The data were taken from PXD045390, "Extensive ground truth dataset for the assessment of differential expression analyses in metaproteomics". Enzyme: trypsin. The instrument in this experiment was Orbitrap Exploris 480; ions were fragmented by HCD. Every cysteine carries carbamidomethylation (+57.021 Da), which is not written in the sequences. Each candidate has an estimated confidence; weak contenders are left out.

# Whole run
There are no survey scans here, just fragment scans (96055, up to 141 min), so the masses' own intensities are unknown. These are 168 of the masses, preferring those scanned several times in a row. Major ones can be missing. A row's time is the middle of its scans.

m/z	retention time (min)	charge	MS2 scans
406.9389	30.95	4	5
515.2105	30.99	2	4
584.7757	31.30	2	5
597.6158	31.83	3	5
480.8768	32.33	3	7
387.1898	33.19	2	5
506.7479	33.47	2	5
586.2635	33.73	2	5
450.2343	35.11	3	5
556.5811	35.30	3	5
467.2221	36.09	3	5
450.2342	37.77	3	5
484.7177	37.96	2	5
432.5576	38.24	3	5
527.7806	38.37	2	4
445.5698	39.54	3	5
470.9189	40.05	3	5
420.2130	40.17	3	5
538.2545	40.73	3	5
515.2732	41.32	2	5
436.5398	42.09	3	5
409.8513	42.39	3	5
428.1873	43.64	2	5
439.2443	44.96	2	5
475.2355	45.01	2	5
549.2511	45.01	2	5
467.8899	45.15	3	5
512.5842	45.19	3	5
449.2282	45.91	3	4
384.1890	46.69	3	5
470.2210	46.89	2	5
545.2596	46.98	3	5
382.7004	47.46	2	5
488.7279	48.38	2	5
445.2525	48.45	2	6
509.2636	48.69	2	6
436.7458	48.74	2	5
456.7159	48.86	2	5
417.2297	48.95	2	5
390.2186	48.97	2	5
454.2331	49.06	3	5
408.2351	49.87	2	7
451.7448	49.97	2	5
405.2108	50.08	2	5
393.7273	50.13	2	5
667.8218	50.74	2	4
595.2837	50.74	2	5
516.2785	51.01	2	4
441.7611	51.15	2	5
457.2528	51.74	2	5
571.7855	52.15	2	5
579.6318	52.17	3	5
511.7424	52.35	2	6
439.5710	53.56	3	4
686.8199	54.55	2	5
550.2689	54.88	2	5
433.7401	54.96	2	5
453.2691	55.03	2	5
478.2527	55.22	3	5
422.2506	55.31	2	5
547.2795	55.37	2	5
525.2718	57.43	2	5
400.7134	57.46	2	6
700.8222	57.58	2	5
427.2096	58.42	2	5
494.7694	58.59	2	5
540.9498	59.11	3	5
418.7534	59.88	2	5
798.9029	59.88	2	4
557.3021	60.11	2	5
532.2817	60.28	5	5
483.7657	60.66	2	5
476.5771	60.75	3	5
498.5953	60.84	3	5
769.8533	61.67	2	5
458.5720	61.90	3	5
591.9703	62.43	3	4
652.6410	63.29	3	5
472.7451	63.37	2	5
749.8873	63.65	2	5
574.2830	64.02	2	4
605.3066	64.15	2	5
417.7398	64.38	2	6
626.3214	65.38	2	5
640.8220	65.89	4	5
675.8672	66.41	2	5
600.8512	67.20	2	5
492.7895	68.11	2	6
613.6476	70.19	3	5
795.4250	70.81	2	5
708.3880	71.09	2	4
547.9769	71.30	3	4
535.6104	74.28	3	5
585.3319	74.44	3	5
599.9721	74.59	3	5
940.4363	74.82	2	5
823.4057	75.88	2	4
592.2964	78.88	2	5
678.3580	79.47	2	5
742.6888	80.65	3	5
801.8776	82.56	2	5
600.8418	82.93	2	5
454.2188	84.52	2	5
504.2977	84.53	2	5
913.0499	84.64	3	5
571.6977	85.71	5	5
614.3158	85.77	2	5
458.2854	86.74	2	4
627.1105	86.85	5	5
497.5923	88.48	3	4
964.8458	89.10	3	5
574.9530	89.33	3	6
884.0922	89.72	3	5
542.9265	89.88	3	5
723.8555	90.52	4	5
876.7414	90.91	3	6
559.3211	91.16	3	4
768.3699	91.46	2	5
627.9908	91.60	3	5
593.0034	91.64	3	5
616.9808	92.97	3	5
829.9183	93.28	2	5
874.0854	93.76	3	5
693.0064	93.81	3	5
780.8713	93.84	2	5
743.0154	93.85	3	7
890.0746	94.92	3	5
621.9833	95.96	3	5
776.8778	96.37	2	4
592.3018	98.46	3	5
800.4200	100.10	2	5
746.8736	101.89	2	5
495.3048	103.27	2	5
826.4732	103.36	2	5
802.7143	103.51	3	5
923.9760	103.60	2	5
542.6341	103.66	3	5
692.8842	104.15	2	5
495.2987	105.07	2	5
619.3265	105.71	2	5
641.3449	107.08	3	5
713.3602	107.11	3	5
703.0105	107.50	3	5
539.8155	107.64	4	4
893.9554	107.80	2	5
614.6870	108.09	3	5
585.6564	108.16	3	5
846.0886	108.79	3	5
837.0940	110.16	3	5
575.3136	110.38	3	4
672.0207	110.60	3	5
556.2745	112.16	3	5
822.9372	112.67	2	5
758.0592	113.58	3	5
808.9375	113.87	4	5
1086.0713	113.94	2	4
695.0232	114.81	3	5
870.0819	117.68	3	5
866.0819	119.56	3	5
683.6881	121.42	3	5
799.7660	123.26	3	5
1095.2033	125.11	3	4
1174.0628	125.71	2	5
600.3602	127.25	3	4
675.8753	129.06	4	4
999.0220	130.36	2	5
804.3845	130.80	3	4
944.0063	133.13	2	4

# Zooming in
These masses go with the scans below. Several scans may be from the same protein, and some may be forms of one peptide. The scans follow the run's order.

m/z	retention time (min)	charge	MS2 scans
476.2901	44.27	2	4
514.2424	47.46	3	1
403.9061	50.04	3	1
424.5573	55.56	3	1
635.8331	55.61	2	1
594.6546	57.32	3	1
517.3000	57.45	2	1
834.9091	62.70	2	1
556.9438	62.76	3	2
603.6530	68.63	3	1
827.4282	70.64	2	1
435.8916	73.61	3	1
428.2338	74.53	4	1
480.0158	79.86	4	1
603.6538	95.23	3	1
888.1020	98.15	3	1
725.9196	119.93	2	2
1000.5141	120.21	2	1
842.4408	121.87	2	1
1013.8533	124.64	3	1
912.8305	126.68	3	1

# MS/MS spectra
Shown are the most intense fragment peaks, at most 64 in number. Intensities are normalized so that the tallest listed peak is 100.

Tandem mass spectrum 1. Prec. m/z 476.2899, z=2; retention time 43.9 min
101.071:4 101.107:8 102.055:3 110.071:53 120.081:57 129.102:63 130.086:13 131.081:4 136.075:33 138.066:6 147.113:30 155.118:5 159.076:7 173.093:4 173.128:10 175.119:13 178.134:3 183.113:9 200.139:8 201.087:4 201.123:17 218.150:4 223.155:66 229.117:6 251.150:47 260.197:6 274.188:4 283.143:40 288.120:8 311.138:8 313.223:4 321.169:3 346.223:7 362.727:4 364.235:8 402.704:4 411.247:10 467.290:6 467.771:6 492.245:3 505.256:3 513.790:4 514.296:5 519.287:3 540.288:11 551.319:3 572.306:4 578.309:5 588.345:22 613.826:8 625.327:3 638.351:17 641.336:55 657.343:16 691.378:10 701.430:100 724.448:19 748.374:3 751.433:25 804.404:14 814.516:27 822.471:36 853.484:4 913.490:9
Peak annotations:
y1-H2O 129.102
immonium F 120.081
y8 822.471
y1 147.113
y7 751.433
y6 638.351
y1-NH3 130.086
b7 691.378
b2-NH3 183.113
b2 200.139
a1 101.107
y2 260.197
b3 313.223
y5 551.319
Proposed peptide: KAISGSFIK via the M+1 peak
Match confidence: secure, 99%
Protein: Transmembrane component of a broad range amino acid ABC transporter (BraE, Q1MCU1, Rhizobium johnstonii)

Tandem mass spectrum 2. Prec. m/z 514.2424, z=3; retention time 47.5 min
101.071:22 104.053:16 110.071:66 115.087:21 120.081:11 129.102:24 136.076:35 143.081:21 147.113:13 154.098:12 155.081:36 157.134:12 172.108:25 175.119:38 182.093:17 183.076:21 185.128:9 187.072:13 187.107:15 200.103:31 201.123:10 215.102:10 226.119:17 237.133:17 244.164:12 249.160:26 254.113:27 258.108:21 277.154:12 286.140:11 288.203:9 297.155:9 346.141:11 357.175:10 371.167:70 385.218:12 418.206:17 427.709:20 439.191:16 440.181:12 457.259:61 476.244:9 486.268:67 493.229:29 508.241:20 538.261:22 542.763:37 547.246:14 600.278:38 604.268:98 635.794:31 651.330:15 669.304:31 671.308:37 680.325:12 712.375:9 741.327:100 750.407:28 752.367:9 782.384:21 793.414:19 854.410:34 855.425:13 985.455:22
Peak annotations:
y7 741.327
y6 604.268
y7++ 371.167
immonium H 110.071
y1 175.119
y11++ 600.278
y10++ 542.763
y13++ 671.308
y8 854.410
b7-H2O 669.304
b2 200.103
y12++ 635.794
y9++ 493.229
b3-NH3 254.113
a2 172.108
b6-H2O 538.261
a1 101.071
y9 985.455
internal AA 143.081
b2-NH3 183.076
internal AA-CO 115.087
internal AAD 258.108
b8-H2O 782.384
prec-H2O+++ 508.241
y8++ 427.709
y4 418.206
b2-H2O 182.093
b5-H2O 439.191
immonium M 104.053
internal DV-CO 187.107
y5 547.246
internal AD 187.072
b5-NH3 440.181
internal DVM 346.141
internal ADV 286.140
internal DV 215.102
internal AADV 357.175
Proposed peptide: QAAADVMIHGEGGER
Match confidence: secure, 99%
Protein: Cysteine desulfurase (sufS2, Q1MG52, Rhizobium johnstonii)

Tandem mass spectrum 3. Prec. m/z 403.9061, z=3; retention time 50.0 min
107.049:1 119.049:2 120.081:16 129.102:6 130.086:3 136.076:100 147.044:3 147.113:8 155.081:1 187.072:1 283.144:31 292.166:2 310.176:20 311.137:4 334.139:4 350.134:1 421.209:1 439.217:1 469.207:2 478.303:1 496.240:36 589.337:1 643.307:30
Peak annotations: no ion series assigned
Proposed peptide: no confident match

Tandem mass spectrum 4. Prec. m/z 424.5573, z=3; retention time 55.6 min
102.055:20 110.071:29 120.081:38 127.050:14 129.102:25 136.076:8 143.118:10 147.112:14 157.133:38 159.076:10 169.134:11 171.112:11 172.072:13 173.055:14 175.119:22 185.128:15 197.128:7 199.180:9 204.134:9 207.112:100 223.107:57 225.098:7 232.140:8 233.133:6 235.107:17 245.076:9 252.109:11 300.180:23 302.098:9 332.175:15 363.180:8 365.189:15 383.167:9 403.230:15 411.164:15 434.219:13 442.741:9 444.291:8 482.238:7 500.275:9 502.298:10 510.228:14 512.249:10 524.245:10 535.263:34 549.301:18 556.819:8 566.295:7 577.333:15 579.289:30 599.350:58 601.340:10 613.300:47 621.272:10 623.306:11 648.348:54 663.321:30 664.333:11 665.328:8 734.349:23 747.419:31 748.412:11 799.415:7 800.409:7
Peak annotations:
y6 648.348
y5 535.263
y7 747.419
y11++ 579.289
immonium H 110.071
y1 175.119
immonium E 102.055
internal GESH 411.164
y4 434.219
b2 171.112
a2 143.118
b5 524.245
y8++ 442.741
y3 363.180
y2 232.140
Proposed peptide: LGESHVLTAMGR via the M+1 peak
Match confidence: secure, 99%
Protein: Cysteine desulfurase (sufS2, Q1MG52, Rhizobium johnstonii)

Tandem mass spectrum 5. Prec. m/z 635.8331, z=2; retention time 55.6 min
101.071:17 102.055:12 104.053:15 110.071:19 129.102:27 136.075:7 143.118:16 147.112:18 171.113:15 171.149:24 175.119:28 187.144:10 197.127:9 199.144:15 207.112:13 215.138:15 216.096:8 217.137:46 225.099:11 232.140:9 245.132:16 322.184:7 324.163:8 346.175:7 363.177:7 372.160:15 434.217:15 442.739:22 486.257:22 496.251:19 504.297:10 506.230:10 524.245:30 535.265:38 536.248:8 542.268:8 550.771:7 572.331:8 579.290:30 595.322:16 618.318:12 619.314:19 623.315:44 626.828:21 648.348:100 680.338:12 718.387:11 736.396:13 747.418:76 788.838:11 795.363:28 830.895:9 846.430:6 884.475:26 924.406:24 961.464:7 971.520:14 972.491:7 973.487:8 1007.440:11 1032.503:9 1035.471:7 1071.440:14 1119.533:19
Peak annotations:
y6 648.348
y7 747.418
b6 623.315
y5 535.265
y11++ 579.290
b5 524.245
y1 175.119
y8 884.475
y9++ 486.257
y8++ 442.739
prec-H2O++ 626.828
immonium H 110.071
a5 496.251
a2 143.118
a6 595.322
internal LT 215.138
immonium M 104.053
b2 171.113
y4 434.217
b7 736.396
immonium E 102.055
internal SH 225.099
b7-H2O 718.387
internal LT-CO 187.144
b5-H2O 506.230
internal LT-H2O 197.127
y2 232.140
y10-NH3++ 542.268
y3 363.177
Proposed peptide: LGESHVLTAMGR
Match confidence: secure, 99%
Protein: Cysteine desulfurase (sufS2, Q1MG52, Rhizobium johnstonii)
Looks chimeric with: MLAENNLSADQVDGSGKR (3+, m/z 635.64): b2 245.132, y6 619.314, y9 961.464, y10 1032.503, y11 1119.533

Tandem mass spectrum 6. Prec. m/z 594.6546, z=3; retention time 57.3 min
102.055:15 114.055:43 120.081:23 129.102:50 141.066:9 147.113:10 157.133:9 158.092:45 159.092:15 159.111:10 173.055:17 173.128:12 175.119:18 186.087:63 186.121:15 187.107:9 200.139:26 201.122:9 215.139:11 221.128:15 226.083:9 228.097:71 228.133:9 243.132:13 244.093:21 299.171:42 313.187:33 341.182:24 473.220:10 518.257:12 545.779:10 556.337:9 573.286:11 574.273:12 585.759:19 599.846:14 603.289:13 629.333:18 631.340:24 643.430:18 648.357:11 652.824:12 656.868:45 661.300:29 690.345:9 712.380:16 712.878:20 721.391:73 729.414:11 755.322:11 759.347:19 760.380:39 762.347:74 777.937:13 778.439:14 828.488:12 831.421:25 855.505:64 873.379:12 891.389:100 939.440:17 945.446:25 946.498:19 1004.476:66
Peak annotations:
y14++ 721.391
b2 228.097
y8 855.505
y1-H2O 129.102
y13++ 656.868
b1 114.055
a3 313.187
b3 341.182
internal DAG 244.093
y14-NH3++ 712.878
y6 643.430
y14-H2O++ 712.380
immonium E 102.055
y15++ M+1 778.439
y12++ 599.846
y15++ 777.937
y13-NH3++ 648.357
y1 147.113
y11++ 556.337
Proposed peptide: (ac)-ANIENSAGKPDAGLVRK
Match confidence: secure, 99%
Protein: Transmembrane component of a broad range amino acid ABC transporter (BraE, Q1MCU1, Rhizobium johnstonii)

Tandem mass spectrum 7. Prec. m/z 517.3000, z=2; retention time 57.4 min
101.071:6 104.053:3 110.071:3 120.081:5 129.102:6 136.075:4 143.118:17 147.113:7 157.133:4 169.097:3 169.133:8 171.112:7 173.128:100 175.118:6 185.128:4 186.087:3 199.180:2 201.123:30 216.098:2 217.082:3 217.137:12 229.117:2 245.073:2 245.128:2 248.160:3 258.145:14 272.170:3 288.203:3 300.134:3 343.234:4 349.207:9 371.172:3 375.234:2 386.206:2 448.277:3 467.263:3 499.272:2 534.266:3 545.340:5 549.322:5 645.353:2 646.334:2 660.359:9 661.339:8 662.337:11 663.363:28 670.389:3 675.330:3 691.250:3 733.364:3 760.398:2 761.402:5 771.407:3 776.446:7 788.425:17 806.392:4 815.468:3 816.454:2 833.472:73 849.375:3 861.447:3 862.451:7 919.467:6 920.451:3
Peak annotations:
a2 173.128
y8 833.472
b2 201.123
y6 663.363
internal LG-CO 143.118
b3 258.145
y3 349.207
y7 776.446
internal LG 171.112
y1 147.113
y1-H2O 129.102
y5 549.322
b5-H2O 467.263
y8-H2O 815.468
y4 448.277
y2 248.160
internal GINT 386.206
internal NT 216.098
y6-NH3 646.334
y6-H2O 645.353
Proposed peptide: SLGINTVTTK
Match confidence: secure, 99%
Protein: Transmembrane component of a broad range amino acid ABC transporter (BraE, Q1MCU1, Rhizobium johnstonii)

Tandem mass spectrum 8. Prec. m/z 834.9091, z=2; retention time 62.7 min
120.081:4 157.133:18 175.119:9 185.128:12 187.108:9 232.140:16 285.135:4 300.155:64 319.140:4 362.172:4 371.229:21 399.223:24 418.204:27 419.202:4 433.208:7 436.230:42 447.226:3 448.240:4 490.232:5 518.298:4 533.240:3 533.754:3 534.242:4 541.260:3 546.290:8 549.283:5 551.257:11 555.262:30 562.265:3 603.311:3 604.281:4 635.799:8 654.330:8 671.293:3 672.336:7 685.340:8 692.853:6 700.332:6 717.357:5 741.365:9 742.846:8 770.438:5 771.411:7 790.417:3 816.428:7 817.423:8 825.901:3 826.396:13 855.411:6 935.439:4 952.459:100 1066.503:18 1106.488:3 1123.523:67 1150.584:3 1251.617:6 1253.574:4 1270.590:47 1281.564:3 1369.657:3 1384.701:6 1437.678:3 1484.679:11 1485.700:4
Peak annotations:
y9 952.459
y11 1123.523
b3 300.155
y12 1270.590
y5 555.262
y4 418.204
b4 399.223
a4 371.229
y10 1066.503
a2 157.133
y2 232.140
prec-NH3++ 826.396
b2 185.128
y14 1484.679
y7 741.365
internal SV 187.108
y1 175.119
y6 654.330
y12++ 635.799
y13++ 685.340
y14++ 742.846
b5 546.290
b12 1251.617
b7-NH3 700.332
y8 855.411
b7 717.357
y9-NH3 935.439
a5 518.298
y12-NH3 1253.574
immonium F 120.081
internal FGN 319.140
internal DVF 362.172
y8-H2O++ 419.202
y11-NH3 1106.488
b14 1437.678
y13 1369.657
y11++ 562.265
b6 603.311
prec-H2O++ 825.901
y10++ 533.754
Proposed peptide: AIDVFGNPNSVHGEGR
Match confidence: secure, 99%
Protein: Cysteine desulfurase (sufS2, Q1MG52, Rhizobium johnstonii)

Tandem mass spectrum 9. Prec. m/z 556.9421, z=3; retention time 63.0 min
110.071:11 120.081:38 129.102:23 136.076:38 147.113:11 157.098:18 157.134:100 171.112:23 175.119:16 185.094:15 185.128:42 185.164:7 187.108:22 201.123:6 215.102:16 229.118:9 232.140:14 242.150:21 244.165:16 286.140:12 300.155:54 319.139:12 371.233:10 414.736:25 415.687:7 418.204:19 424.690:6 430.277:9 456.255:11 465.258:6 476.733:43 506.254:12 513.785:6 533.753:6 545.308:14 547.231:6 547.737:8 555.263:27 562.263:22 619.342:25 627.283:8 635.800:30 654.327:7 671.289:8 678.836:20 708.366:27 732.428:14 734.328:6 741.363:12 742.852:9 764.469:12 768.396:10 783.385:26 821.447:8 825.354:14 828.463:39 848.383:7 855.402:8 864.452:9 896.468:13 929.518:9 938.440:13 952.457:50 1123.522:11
The same neutral mass as scan 8, in a different charge state and at about the same time. Recurring here: that scan's y7, y8, y9, y10++, y11, y11++, y12++ and y14++.
Peak annotations:
a2 157.134
b3 300.155
y9 952.457
y9++ 476.733
b2 185.128
immonium F 120.081
y12++ 635.800
y5 555.263
internal SV 187.108
y11++ 562.263
y4 418.204
y1 175.119
internal DV 215.102
y2 232.140
y7 741.363
internal FGN 319.139
immonium H 110.071
y11 1123.522
y14++ 742.852
internal ID 229.118
y12-NH3++ 627.283
y8 855.402
y6 654.327
y10++ 533.753
y14-NH3++ 734.328
internal ID-CO 201.123
Proposed peptide: AIDVFGNPNSVHGEGR
Match confidence: secure, 99%
Protein: Cysteine desulfurase (sufS2, Q1MG52, Rhizobium johnstonii)
Looks chimeric with: FHPHGNSAIYDALAR (3+, m/z 556.95): y4 430.277, y6 708.366, y7 821.447, b8 848.383

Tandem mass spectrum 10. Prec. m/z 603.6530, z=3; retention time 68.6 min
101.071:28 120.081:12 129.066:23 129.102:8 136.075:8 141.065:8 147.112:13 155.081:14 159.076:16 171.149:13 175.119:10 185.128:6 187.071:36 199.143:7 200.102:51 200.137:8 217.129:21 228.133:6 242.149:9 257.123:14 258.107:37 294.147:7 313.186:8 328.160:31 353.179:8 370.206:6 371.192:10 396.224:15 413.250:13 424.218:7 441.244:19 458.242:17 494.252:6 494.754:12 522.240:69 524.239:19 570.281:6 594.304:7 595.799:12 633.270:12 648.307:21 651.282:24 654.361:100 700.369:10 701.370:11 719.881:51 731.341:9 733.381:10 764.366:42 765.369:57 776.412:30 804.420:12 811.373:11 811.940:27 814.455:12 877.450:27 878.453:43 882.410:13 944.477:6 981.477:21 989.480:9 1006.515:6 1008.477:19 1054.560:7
Peak annotations:
y12++ 654.361
y13++ 719.881
b3 258.107
b2 187.071
immonium Q 101.071
y15++ 811.940
a2 159.076
y1 175.119
b4 371.192
y7 731.341
b4-H2O 353.179
y10 1054.560
Proposed peptide: GEALMPRPLIQGGGQER
Match confidence: probable, 90%
Protein: Cysteine desulfurase (sufS2, Q1MG52, Rhizobium johnstonii)
Looks chimeric with: AGAQLLEPMM(ox)K (2+, m/z 602.81): b2 129.066, y1 147.112, b3 200.102, y2 294.147, b4 328.160, b5 441.244, y4 522.240, y5 651.282, y6 764.366, y7 877.450

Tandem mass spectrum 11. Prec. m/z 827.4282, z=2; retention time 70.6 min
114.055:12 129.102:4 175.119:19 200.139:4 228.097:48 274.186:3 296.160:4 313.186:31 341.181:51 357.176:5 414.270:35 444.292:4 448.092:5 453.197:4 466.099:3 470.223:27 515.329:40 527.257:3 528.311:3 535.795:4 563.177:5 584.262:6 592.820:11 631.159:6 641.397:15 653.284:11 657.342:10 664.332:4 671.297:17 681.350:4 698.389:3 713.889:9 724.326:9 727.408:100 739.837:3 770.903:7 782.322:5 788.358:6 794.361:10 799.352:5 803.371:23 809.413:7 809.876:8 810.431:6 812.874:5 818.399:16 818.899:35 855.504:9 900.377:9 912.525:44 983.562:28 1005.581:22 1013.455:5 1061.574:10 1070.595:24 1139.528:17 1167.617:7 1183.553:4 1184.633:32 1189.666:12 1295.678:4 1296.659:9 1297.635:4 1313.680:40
Against scan 6, this peptide measures about 128.10 Da lighter. Shared peaks include scan 6's b1, b2 and b3. Moved by the same mass, divided by the ion's charge: scan 6's y6 to 515.329 (y5 here), y8 to 727.408 (y7 here), y12++ to 535.795 (y11++ here), y13++ to 592.820 (y12++ here), y14++ to 657.342 (y13++ here).
Peak annotations:
y7 727.408
b3 341.181
b2 228.097
y9 912.525
y5 515.329
y13 1313.680
y12 1184.633
a3 313.186
y10 983.562
b4 470.223
y11 1070.595
y1 175.119
b6 671.297
b11 1139.528
b1 114.055
b6-H2O 653.284
y12++ 592.820
y13++ 657.342
y8 855.504
y13-NH3 1296.659
b7-H2O 724.326
y14++ 713.889
y15++ 770.903
y12-NH3 1167.617
b5 584.262
b8-NH3 782.322
b8 799.352
internal NIE 357.176
y4 444.292
y13-H2O 1295.678
y11++ 535.795
b4-NH3 453.197
y2 274.186
Proposed peptide: (ac)-ANIENSAGKPDAGLVR
Match confidence: secure, 99%
Protein: Transmembrane component of a broad range amino acid ABC transporter (BraE, Q1MCU1, Rhizobium johnstonii)

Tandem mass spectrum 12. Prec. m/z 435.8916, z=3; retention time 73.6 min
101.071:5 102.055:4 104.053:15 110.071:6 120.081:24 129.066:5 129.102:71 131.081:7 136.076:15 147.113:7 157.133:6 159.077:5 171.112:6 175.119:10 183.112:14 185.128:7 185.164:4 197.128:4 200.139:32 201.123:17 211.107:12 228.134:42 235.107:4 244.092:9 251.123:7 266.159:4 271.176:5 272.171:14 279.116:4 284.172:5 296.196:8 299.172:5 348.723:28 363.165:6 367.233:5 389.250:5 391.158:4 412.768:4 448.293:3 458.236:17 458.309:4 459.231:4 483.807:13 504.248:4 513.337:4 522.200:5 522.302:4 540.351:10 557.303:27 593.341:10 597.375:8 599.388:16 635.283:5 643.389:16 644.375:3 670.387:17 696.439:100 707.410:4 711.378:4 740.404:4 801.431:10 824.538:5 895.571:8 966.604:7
Peak annotations:
y1-H2O 129.102
y5 557.303
immonium F 120.081
y6 670.387
y4 458.236
immonium M 104.053
y7 801.431
y1 147.113
immonium H 110.071
b2 171.112
y2 284.172
b6 635.283
b5 504.248
y2-H2O 266.159
Proposed peptide: IGADFMIVSSHK via the M+1 peak
Match confidence: secure, 99%
Protein: Cysteine desulfurase (sufS2, Q1MG52, Rhizobium johnstonii)

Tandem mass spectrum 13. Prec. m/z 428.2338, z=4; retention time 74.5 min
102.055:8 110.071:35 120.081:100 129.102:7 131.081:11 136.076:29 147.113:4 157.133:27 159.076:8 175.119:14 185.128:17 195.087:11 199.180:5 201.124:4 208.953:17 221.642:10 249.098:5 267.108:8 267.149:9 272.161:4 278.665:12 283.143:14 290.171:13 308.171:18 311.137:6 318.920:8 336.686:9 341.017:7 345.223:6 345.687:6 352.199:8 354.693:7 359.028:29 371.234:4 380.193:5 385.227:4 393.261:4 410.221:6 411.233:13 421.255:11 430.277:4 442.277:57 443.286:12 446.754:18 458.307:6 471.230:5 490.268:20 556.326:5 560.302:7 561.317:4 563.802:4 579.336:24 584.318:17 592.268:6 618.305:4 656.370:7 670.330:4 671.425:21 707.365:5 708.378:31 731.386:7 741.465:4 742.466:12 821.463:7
Peak annotations:
immonium F 120.081
y4 442.277
immonium H 110.071
y6 708.378
immonium Y 136.076
internal AI-CO 157.133
y5 579.336
y9++ 490.268
y8++ 446.754
b3 308.171
b5 584.318
internal AI 185.128
internal YF-CO 283.143
y1 175.119
y5++ 290.171
y7++ 411.233
internal GH 195.087
internal SA-CO 131.081
b4 421.255
y4++ 221.642
immonium E 102.055
internal EH 267.108
internal SA 159.076
y6++ 354.693
y7 821.463
b6 731.386
internal YF 311.137
y3 345.223
y6-H2O++ 345.687
a5 556.326
internal IEH 380.193
internal EH-H2O 249.098
internal SAI 272.161
y10++ 563.802
a4 393.261
Proposed peptide: LGHLYFSAIEHPAVR
Match confidence: secure, 99%
Protein: Cysteine desulfurase (sufS2, Q1MG52, Rhizobium johnstonii)

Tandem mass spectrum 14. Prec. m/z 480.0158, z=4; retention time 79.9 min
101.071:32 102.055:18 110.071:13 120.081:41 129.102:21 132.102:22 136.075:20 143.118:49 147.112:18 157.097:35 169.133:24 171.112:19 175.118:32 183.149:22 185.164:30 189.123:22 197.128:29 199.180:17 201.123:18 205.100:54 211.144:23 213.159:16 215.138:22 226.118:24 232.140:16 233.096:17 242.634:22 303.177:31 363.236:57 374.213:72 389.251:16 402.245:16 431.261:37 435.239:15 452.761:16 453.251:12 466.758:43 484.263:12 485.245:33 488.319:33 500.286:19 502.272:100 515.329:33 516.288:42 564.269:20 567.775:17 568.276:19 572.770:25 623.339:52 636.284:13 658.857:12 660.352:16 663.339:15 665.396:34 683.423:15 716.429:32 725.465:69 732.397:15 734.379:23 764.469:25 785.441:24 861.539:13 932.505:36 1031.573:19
Peak annotations:
y5 502.272
y4 374.213
b12++ 623.339
b9++ 466.758
b10++ 516.288
immonium F 120.081
b9 932.505
y5-NH3 485.245
immonium Q 101.071
y1 175.118
y3 303.177
a2 185.164
b8 785.441
b10 1031.573
y2 232.140
b2 213.159
immonium H 110.071
b13++ 658.857
y10-H2O++ 484.263
Proposed peptide: IVHAHGGLFVVDAVQAAGR
Match confidence: favoured, 65%
Alternative assignments: LVHAHGGLFVVDAVQAAGR, outside chance, 30%
Protein: Cysteine desulfurase (sufS2, Q1MG52, Rhizobium johnstonii)

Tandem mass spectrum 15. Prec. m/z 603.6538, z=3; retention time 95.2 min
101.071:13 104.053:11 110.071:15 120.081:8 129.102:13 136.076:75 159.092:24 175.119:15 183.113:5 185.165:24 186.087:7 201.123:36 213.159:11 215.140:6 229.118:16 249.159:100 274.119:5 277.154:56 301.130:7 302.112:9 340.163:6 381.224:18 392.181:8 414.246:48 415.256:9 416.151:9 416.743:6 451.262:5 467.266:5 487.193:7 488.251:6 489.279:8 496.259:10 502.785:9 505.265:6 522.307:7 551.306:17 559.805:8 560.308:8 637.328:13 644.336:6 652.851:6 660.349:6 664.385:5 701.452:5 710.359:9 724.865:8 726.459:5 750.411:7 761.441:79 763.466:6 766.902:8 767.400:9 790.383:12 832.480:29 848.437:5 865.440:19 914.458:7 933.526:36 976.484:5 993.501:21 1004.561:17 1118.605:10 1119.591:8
Peak annotations:
a2 249.159
y7 761.441
immonium Y 136.076
b2 277.154
y4 414.246
y9 933.526
internal LD-CO 201.123
y8 832.480
immonium W 159.092
y7++ 381.224
y10 1004.561
y5 551.306
internal LD 229.118
y1 175.119
immonium H 110.071
y11 1118.605
y14++ M+1 767.400
y10++ 502.785
internal DW 302.112
y13++ 710.359
y11++ M+1 560.308
y14++ 766.902
internal YLD 392.181
y11++ 559.805
internal WN 301.130
internal NA 186.087
internal DWNA 487.193
y12++ 652.851
b4 505.265
y12-NH3++ 644.336
y8++ 416.743
y9++ 467.266
y15++ 848.437
internal DW-CO 274.119
y6 664.385
Proposed peptide: LYLDWNATAPLHPAAR
Match confidence: secure, 99%
Protein: Cysteine desulfurase (sufS2, Q1MG52, Rhizobium johnstonii)
Looks chimeric with: VLQDIDAYLR (2+, m/z 603.33): b2 213.159, y5 637.328, y6 750.411, y7 865.440, y8 993.501

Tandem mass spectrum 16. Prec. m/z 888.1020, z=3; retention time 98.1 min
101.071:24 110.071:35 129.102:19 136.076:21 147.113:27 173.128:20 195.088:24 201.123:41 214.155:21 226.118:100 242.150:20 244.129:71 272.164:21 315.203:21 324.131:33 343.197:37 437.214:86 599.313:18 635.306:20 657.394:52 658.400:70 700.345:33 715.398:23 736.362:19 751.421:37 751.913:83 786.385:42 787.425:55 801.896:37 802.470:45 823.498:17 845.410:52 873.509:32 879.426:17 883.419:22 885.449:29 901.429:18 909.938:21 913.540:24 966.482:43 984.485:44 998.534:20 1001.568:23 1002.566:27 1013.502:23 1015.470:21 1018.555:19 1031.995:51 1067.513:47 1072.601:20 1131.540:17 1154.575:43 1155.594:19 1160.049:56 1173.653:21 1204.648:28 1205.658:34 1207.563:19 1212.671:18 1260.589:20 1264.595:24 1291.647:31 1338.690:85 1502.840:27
Peak annotations: no ion series assigned
Proposed peptide: not identified
Several fragments fit a peptide of similar m/z: GSVVGQAMLESPDVHGITFTGSTGTGR (3+, m/z 887.76): b3 244.129, b4 343.197, b7 599.313, y7 635.306, y8 736.362, y12 1154.575, y13 1291.647

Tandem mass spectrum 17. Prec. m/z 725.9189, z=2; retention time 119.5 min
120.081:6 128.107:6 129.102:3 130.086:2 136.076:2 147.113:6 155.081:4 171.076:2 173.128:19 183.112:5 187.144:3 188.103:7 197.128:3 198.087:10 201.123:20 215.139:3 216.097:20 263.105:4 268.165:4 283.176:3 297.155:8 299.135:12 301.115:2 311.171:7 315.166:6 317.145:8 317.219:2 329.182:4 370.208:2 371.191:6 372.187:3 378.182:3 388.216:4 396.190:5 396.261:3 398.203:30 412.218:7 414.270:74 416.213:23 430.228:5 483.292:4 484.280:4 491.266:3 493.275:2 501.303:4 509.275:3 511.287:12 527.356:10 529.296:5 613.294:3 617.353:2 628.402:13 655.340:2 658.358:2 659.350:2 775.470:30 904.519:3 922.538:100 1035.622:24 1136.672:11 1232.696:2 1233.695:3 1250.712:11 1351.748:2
Peak annotations:
y8 922.538
y4 414.270
b4-H2O 398.203
y7 775.470
y9 1035.622
b4 416.213
b2 201.123
internal TN 216.097
a2 173.128
y6 628.402
b5-H2O 511.287
internal TNT-H2O 299.135
y11 1250.712
y10 1136.672
internal TN-H2O 198.087
y5 527.356
b3-H2O 297.155
internal TNT 317.145
internal TN-CO 188.103
internal NTI-H2O 311.171
immonium F 120.081
b3 315.166
y1 147.113
b2-H2O 183.112
b5 529.296
internal FFT 396.190
internal TNTI 430.228
a5 501.303
internal NTI 329.182
a4 388.216
internal LPG 268.165
internal PG 155.081
y11-NH3 1233.695
y1-H2O 129.102
internal FFT-H2O 378.182
internal TI 215.139
y4-H2O 396.261
internal TI-CO 187.144
internal TI-H2O 197.128
internal TIFF 509.275
y3 317.219
y1-NH3 130.086
y11-H2O 1232.696
b6-H2O 658.358
Proposed peptide: VTNTIFFTLPGLK
Match confidence: secure, 99%
Protein: Cysteine desulfurase (sufS2, Q1MG52, Rhizobium johnstonii)

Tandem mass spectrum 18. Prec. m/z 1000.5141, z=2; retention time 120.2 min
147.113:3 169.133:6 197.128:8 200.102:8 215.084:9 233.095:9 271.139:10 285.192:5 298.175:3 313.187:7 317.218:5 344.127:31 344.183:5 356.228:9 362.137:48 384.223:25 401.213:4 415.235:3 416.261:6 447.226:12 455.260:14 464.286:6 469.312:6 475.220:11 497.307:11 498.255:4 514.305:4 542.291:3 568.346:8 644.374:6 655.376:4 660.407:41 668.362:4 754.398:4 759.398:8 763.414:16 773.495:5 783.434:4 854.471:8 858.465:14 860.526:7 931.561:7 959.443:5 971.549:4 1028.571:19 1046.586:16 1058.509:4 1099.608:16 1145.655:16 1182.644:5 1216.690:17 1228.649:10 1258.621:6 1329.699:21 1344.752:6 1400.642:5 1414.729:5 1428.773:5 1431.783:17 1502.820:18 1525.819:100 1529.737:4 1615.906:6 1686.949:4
Peak annotations:
y15 1525.819
b3 362.137
b3-H2O 344.127
y13 1329.699
y10 1028.571
y15++ 763.414
y11 1099.608
y8 858.465
a4 447.226
b4 475.220
y12 1228.649
b2 233.095
b2-H2O 215.084
internal PV 197.128
y7 759.398
y6 644.374
y4 416.261
internal PV-CO 169.133
internal TEI 344.183
y14 1428.773
y9 971.549
internal PVTEA 498.255
internal PVT 298.175
Proposed peptide: MTEIPVTEAGIVDLDALGR
Match confidence: probable, 90%
Protein: Cysteine desulfurase (sufS2, Q1MG52, Rhizobium johnstonii)
Looks chimeric with: GAAIAIASQAVDASIPVFAVK (2+, m/z 1000.07): y1 147.113, b3 200.102, b4 313.187, y3 317.218, b5 384.223, y4 464.286, b6 497.307, b7 568.346, b8 655.376, y6 660.407, y7 773.495, b9 783.434, b10 854.471, y8 860.526, y9 931.561, y10 1046.586, y11 1145.655, y12 1216.690, y13 1344.752, y14 1431.783, y15 1502.820, y16 1615.906, y17 1686.949

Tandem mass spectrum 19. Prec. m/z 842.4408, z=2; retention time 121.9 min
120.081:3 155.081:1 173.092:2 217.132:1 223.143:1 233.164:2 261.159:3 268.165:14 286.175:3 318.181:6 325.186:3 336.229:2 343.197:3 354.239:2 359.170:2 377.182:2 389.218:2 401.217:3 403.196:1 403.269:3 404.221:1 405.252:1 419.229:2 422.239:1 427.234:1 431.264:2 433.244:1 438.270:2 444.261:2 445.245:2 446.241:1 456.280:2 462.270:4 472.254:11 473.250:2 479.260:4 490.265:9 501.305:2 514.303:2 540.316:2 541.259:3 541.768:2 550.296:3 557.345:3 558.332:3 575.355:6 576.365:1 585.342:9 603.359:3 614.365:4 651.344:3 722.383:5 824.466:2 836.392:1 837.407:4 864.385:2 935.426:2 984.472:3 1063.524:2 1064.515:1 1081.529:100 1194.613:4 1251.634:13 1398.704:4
Peak annotations:
y11 1081.529
b3-H2O 268.165
y13 1251.634
b5-H2O 472.254
b5 490.265
b6-H2O 585.342
internal LFG 318.181
y8 722.383
y14 1398.704
y12 1194.613
a5 462.270
y9 837.407
y5 479.260
b3 286.175
y6 550.296
y10 984.472
y7 651.344
immonium F 120.081
internal LF 261.159
y11-H2O 1063.524
b2 173.092
internal LF-CO 233.164
internal LFGI 431.264
internal TLFG 419.229
b4 433.244
a4 405.252
b2-H2O 155.081
y4 422.239
Proposed peptide: ATLFGIPFDATAGGFAK
Match confidence: secure, 99%
Protein: Transmembrane component of a broad range amino acid ABC transporter (BraE, Q1MCU1, Rhizobium johnstonii)

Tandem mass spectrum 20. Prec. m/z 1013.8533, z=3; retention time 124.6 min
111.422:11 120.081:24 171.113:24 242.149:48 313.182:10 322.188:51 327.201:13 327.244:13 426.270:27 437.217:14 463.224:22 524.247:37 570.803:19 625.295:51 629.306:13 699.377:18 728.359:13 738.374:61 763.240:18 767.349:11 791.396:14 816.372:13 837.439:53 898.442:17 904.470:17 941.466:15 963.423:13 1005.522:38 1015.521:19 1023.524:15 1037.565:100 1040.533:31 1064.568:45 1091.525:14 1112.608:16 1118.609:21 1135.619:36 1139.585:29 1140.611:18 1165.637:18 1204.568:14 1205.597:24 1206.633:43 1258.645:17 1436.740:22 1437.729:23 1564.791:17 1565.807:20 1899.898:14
Peak annotations:
y6 738.374
y7 837.439
y2 322.188
y5 625.295
b3 242.149
y9 1064.568
y11 1206.633
y4 524.247
y10 1135.619
b12 1040.533
b13 1139.585
b5 426.270
b2 171.113
immonium F 120.081
y13 1436.740
y15 M+1 1565.807
b8 699.377
y15 1564.791
b12-NH3 1023.524
b11 941.466
y3 437.217
internal NLV 327.201
Proposed peptide: VAALAGTDAGNVVFTSGATEAANLVLTSDFR via the M+1 peak
Match confidence: secure, 99%
Protein: Cysteine desulfurase (sufS2, Q1MG52, Rhizobium johnstonii)

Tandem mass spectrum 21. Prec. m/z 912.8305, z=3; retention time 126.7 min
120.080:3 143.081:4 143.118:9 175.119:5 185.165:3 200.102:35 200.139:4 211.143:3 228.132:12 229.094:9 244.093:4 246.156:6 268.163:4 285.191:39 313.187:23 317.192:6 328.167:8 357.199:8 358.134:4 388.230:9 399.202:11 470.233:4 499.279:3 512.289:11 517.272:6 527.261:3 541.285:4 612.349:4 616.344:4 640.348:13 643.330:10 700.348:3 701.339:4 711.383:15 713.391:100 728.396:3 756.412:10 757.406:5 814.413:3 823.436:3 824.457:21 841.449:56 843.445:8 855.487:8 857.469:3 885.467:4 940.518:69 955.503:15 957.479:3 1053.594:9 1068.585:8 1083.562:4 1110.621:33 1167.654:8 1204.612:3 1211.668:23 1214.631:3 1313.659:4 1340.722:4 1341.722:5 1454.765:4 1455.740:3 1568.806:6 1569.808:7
Peak annotations:
y7 713.391
y9 940.518
y8 841.449
a4 285.191
b3 200.102
y11 1110.621
b4 313.187
y12 1211.668
b9 824.457
b10 955.503
b8 711.383
b7 640.348
internal VQ 228.132
internal PMVAI 512.289
internal GLPM 399.202
internal PMVAIM 643.330
internal NN 229.094
y4 388.230
y10 1053.594
internal PMV 328.167
b11 1068.585
y7++ 357.199
b12 1167.654
y15 M+1 1569.808
y2 246.156
y5 517.272
y15 1568.806
y3 317.192
y1 175.119
y13 M+1 1341.722
b6 541.285
internal NNE 358.134
b2 143.081
internal NE 244.093
a7 612.349
y13 1340.722
y14 1454.765
internal GLP 268.163
internal VQ-CO 200.139
y6 616.344
y8-H2O 823.436
internal LP 211.143
Proposed peptide: AAGLPMVAIMLVNNETGIVQPVEAAAR via the M+1 peak
Match confidence: secure, 98%
Protein: Cysteine desulfurase (sufS2, Q1MG52, Rhizobium johnstonii)

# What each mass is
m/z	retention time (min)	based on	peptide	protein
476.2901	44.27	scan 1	KAISGSFIK via the M+1 peak	BraE
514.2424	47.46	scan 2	QAAADVMIHGEGGER	sufS2
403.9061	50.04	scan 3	unassigned	-
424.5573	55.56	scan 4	LGESHVLTAMGR via the M+1 peak	sufS2
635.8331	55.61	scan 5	LGESHVLTAMGR	sufS2
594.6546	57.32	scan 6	(ac)-ANIENSAGKPDAGLVRK	BraE
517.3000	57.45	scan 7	SLGINTVTTK	BraE
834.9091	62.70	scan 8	AIDVFGNPNSVHGEGR	sufS2
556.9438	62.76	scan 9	AIDVFGNPNSVHGEGR	sufS2
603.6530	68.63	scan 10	GEALMPRPLIQGGGQER	sufS2
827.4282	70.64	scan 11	(ac)-ANIENSAGKPDAGLVR	BraE
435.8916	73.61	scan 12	IGADFMIVSSHK via the M+1 peak	sufS2
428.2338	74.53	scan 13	LGHLYFSAIEHPAVR	sufS2
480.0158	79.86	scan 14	IVHAHGGLFVVDAVQAAGR (I or L uncertain)	sufS2
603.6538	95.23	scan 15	LYLDWNATAPLHPAAR	sufS2
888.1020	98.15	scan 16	unassigned	-
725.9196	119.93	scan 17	VTNTIFFTLPGLK	sufS2
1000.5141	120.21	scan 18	MTEIPVTEAGIVDLDALGR	sufS2
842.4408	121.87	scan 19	ATLFGIPFDATAGGFAK	BraE
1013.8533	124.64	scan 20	VAALAGTDAGNVVFTSGATEAANLVLTSDFR via the M+1 peak	sufS2
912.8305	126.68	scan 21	AAGLPMVAIMLVNNETGIVQPVEAAAR via the M+1 peak	sufS2

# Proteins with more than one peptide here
- Scans 1, 6, 7, 11 and 19: 5 peptides of Transmembrane component of a broad range amino acid ABC transporter (BraE, Q1MCU1, Rhizobium johnstonii). These scans cover residues 2-18, 252-268, 322-331 and 451-459 of its 463 residues.
- Scans 2, 4, 5, 8, 9, 10, 12, 13, 14, 15, 17, 18, 20 and 21: 12 peptides of Cysteine desulfurase (sufS2, Q1MG52, Rhizobium johnstonii). These scans cover residues 6-21, 27-42, 55-85, 93-107, 117-135, 143-188, 196-207, 221-237, 283-310 and 336-347 of its 388 residues.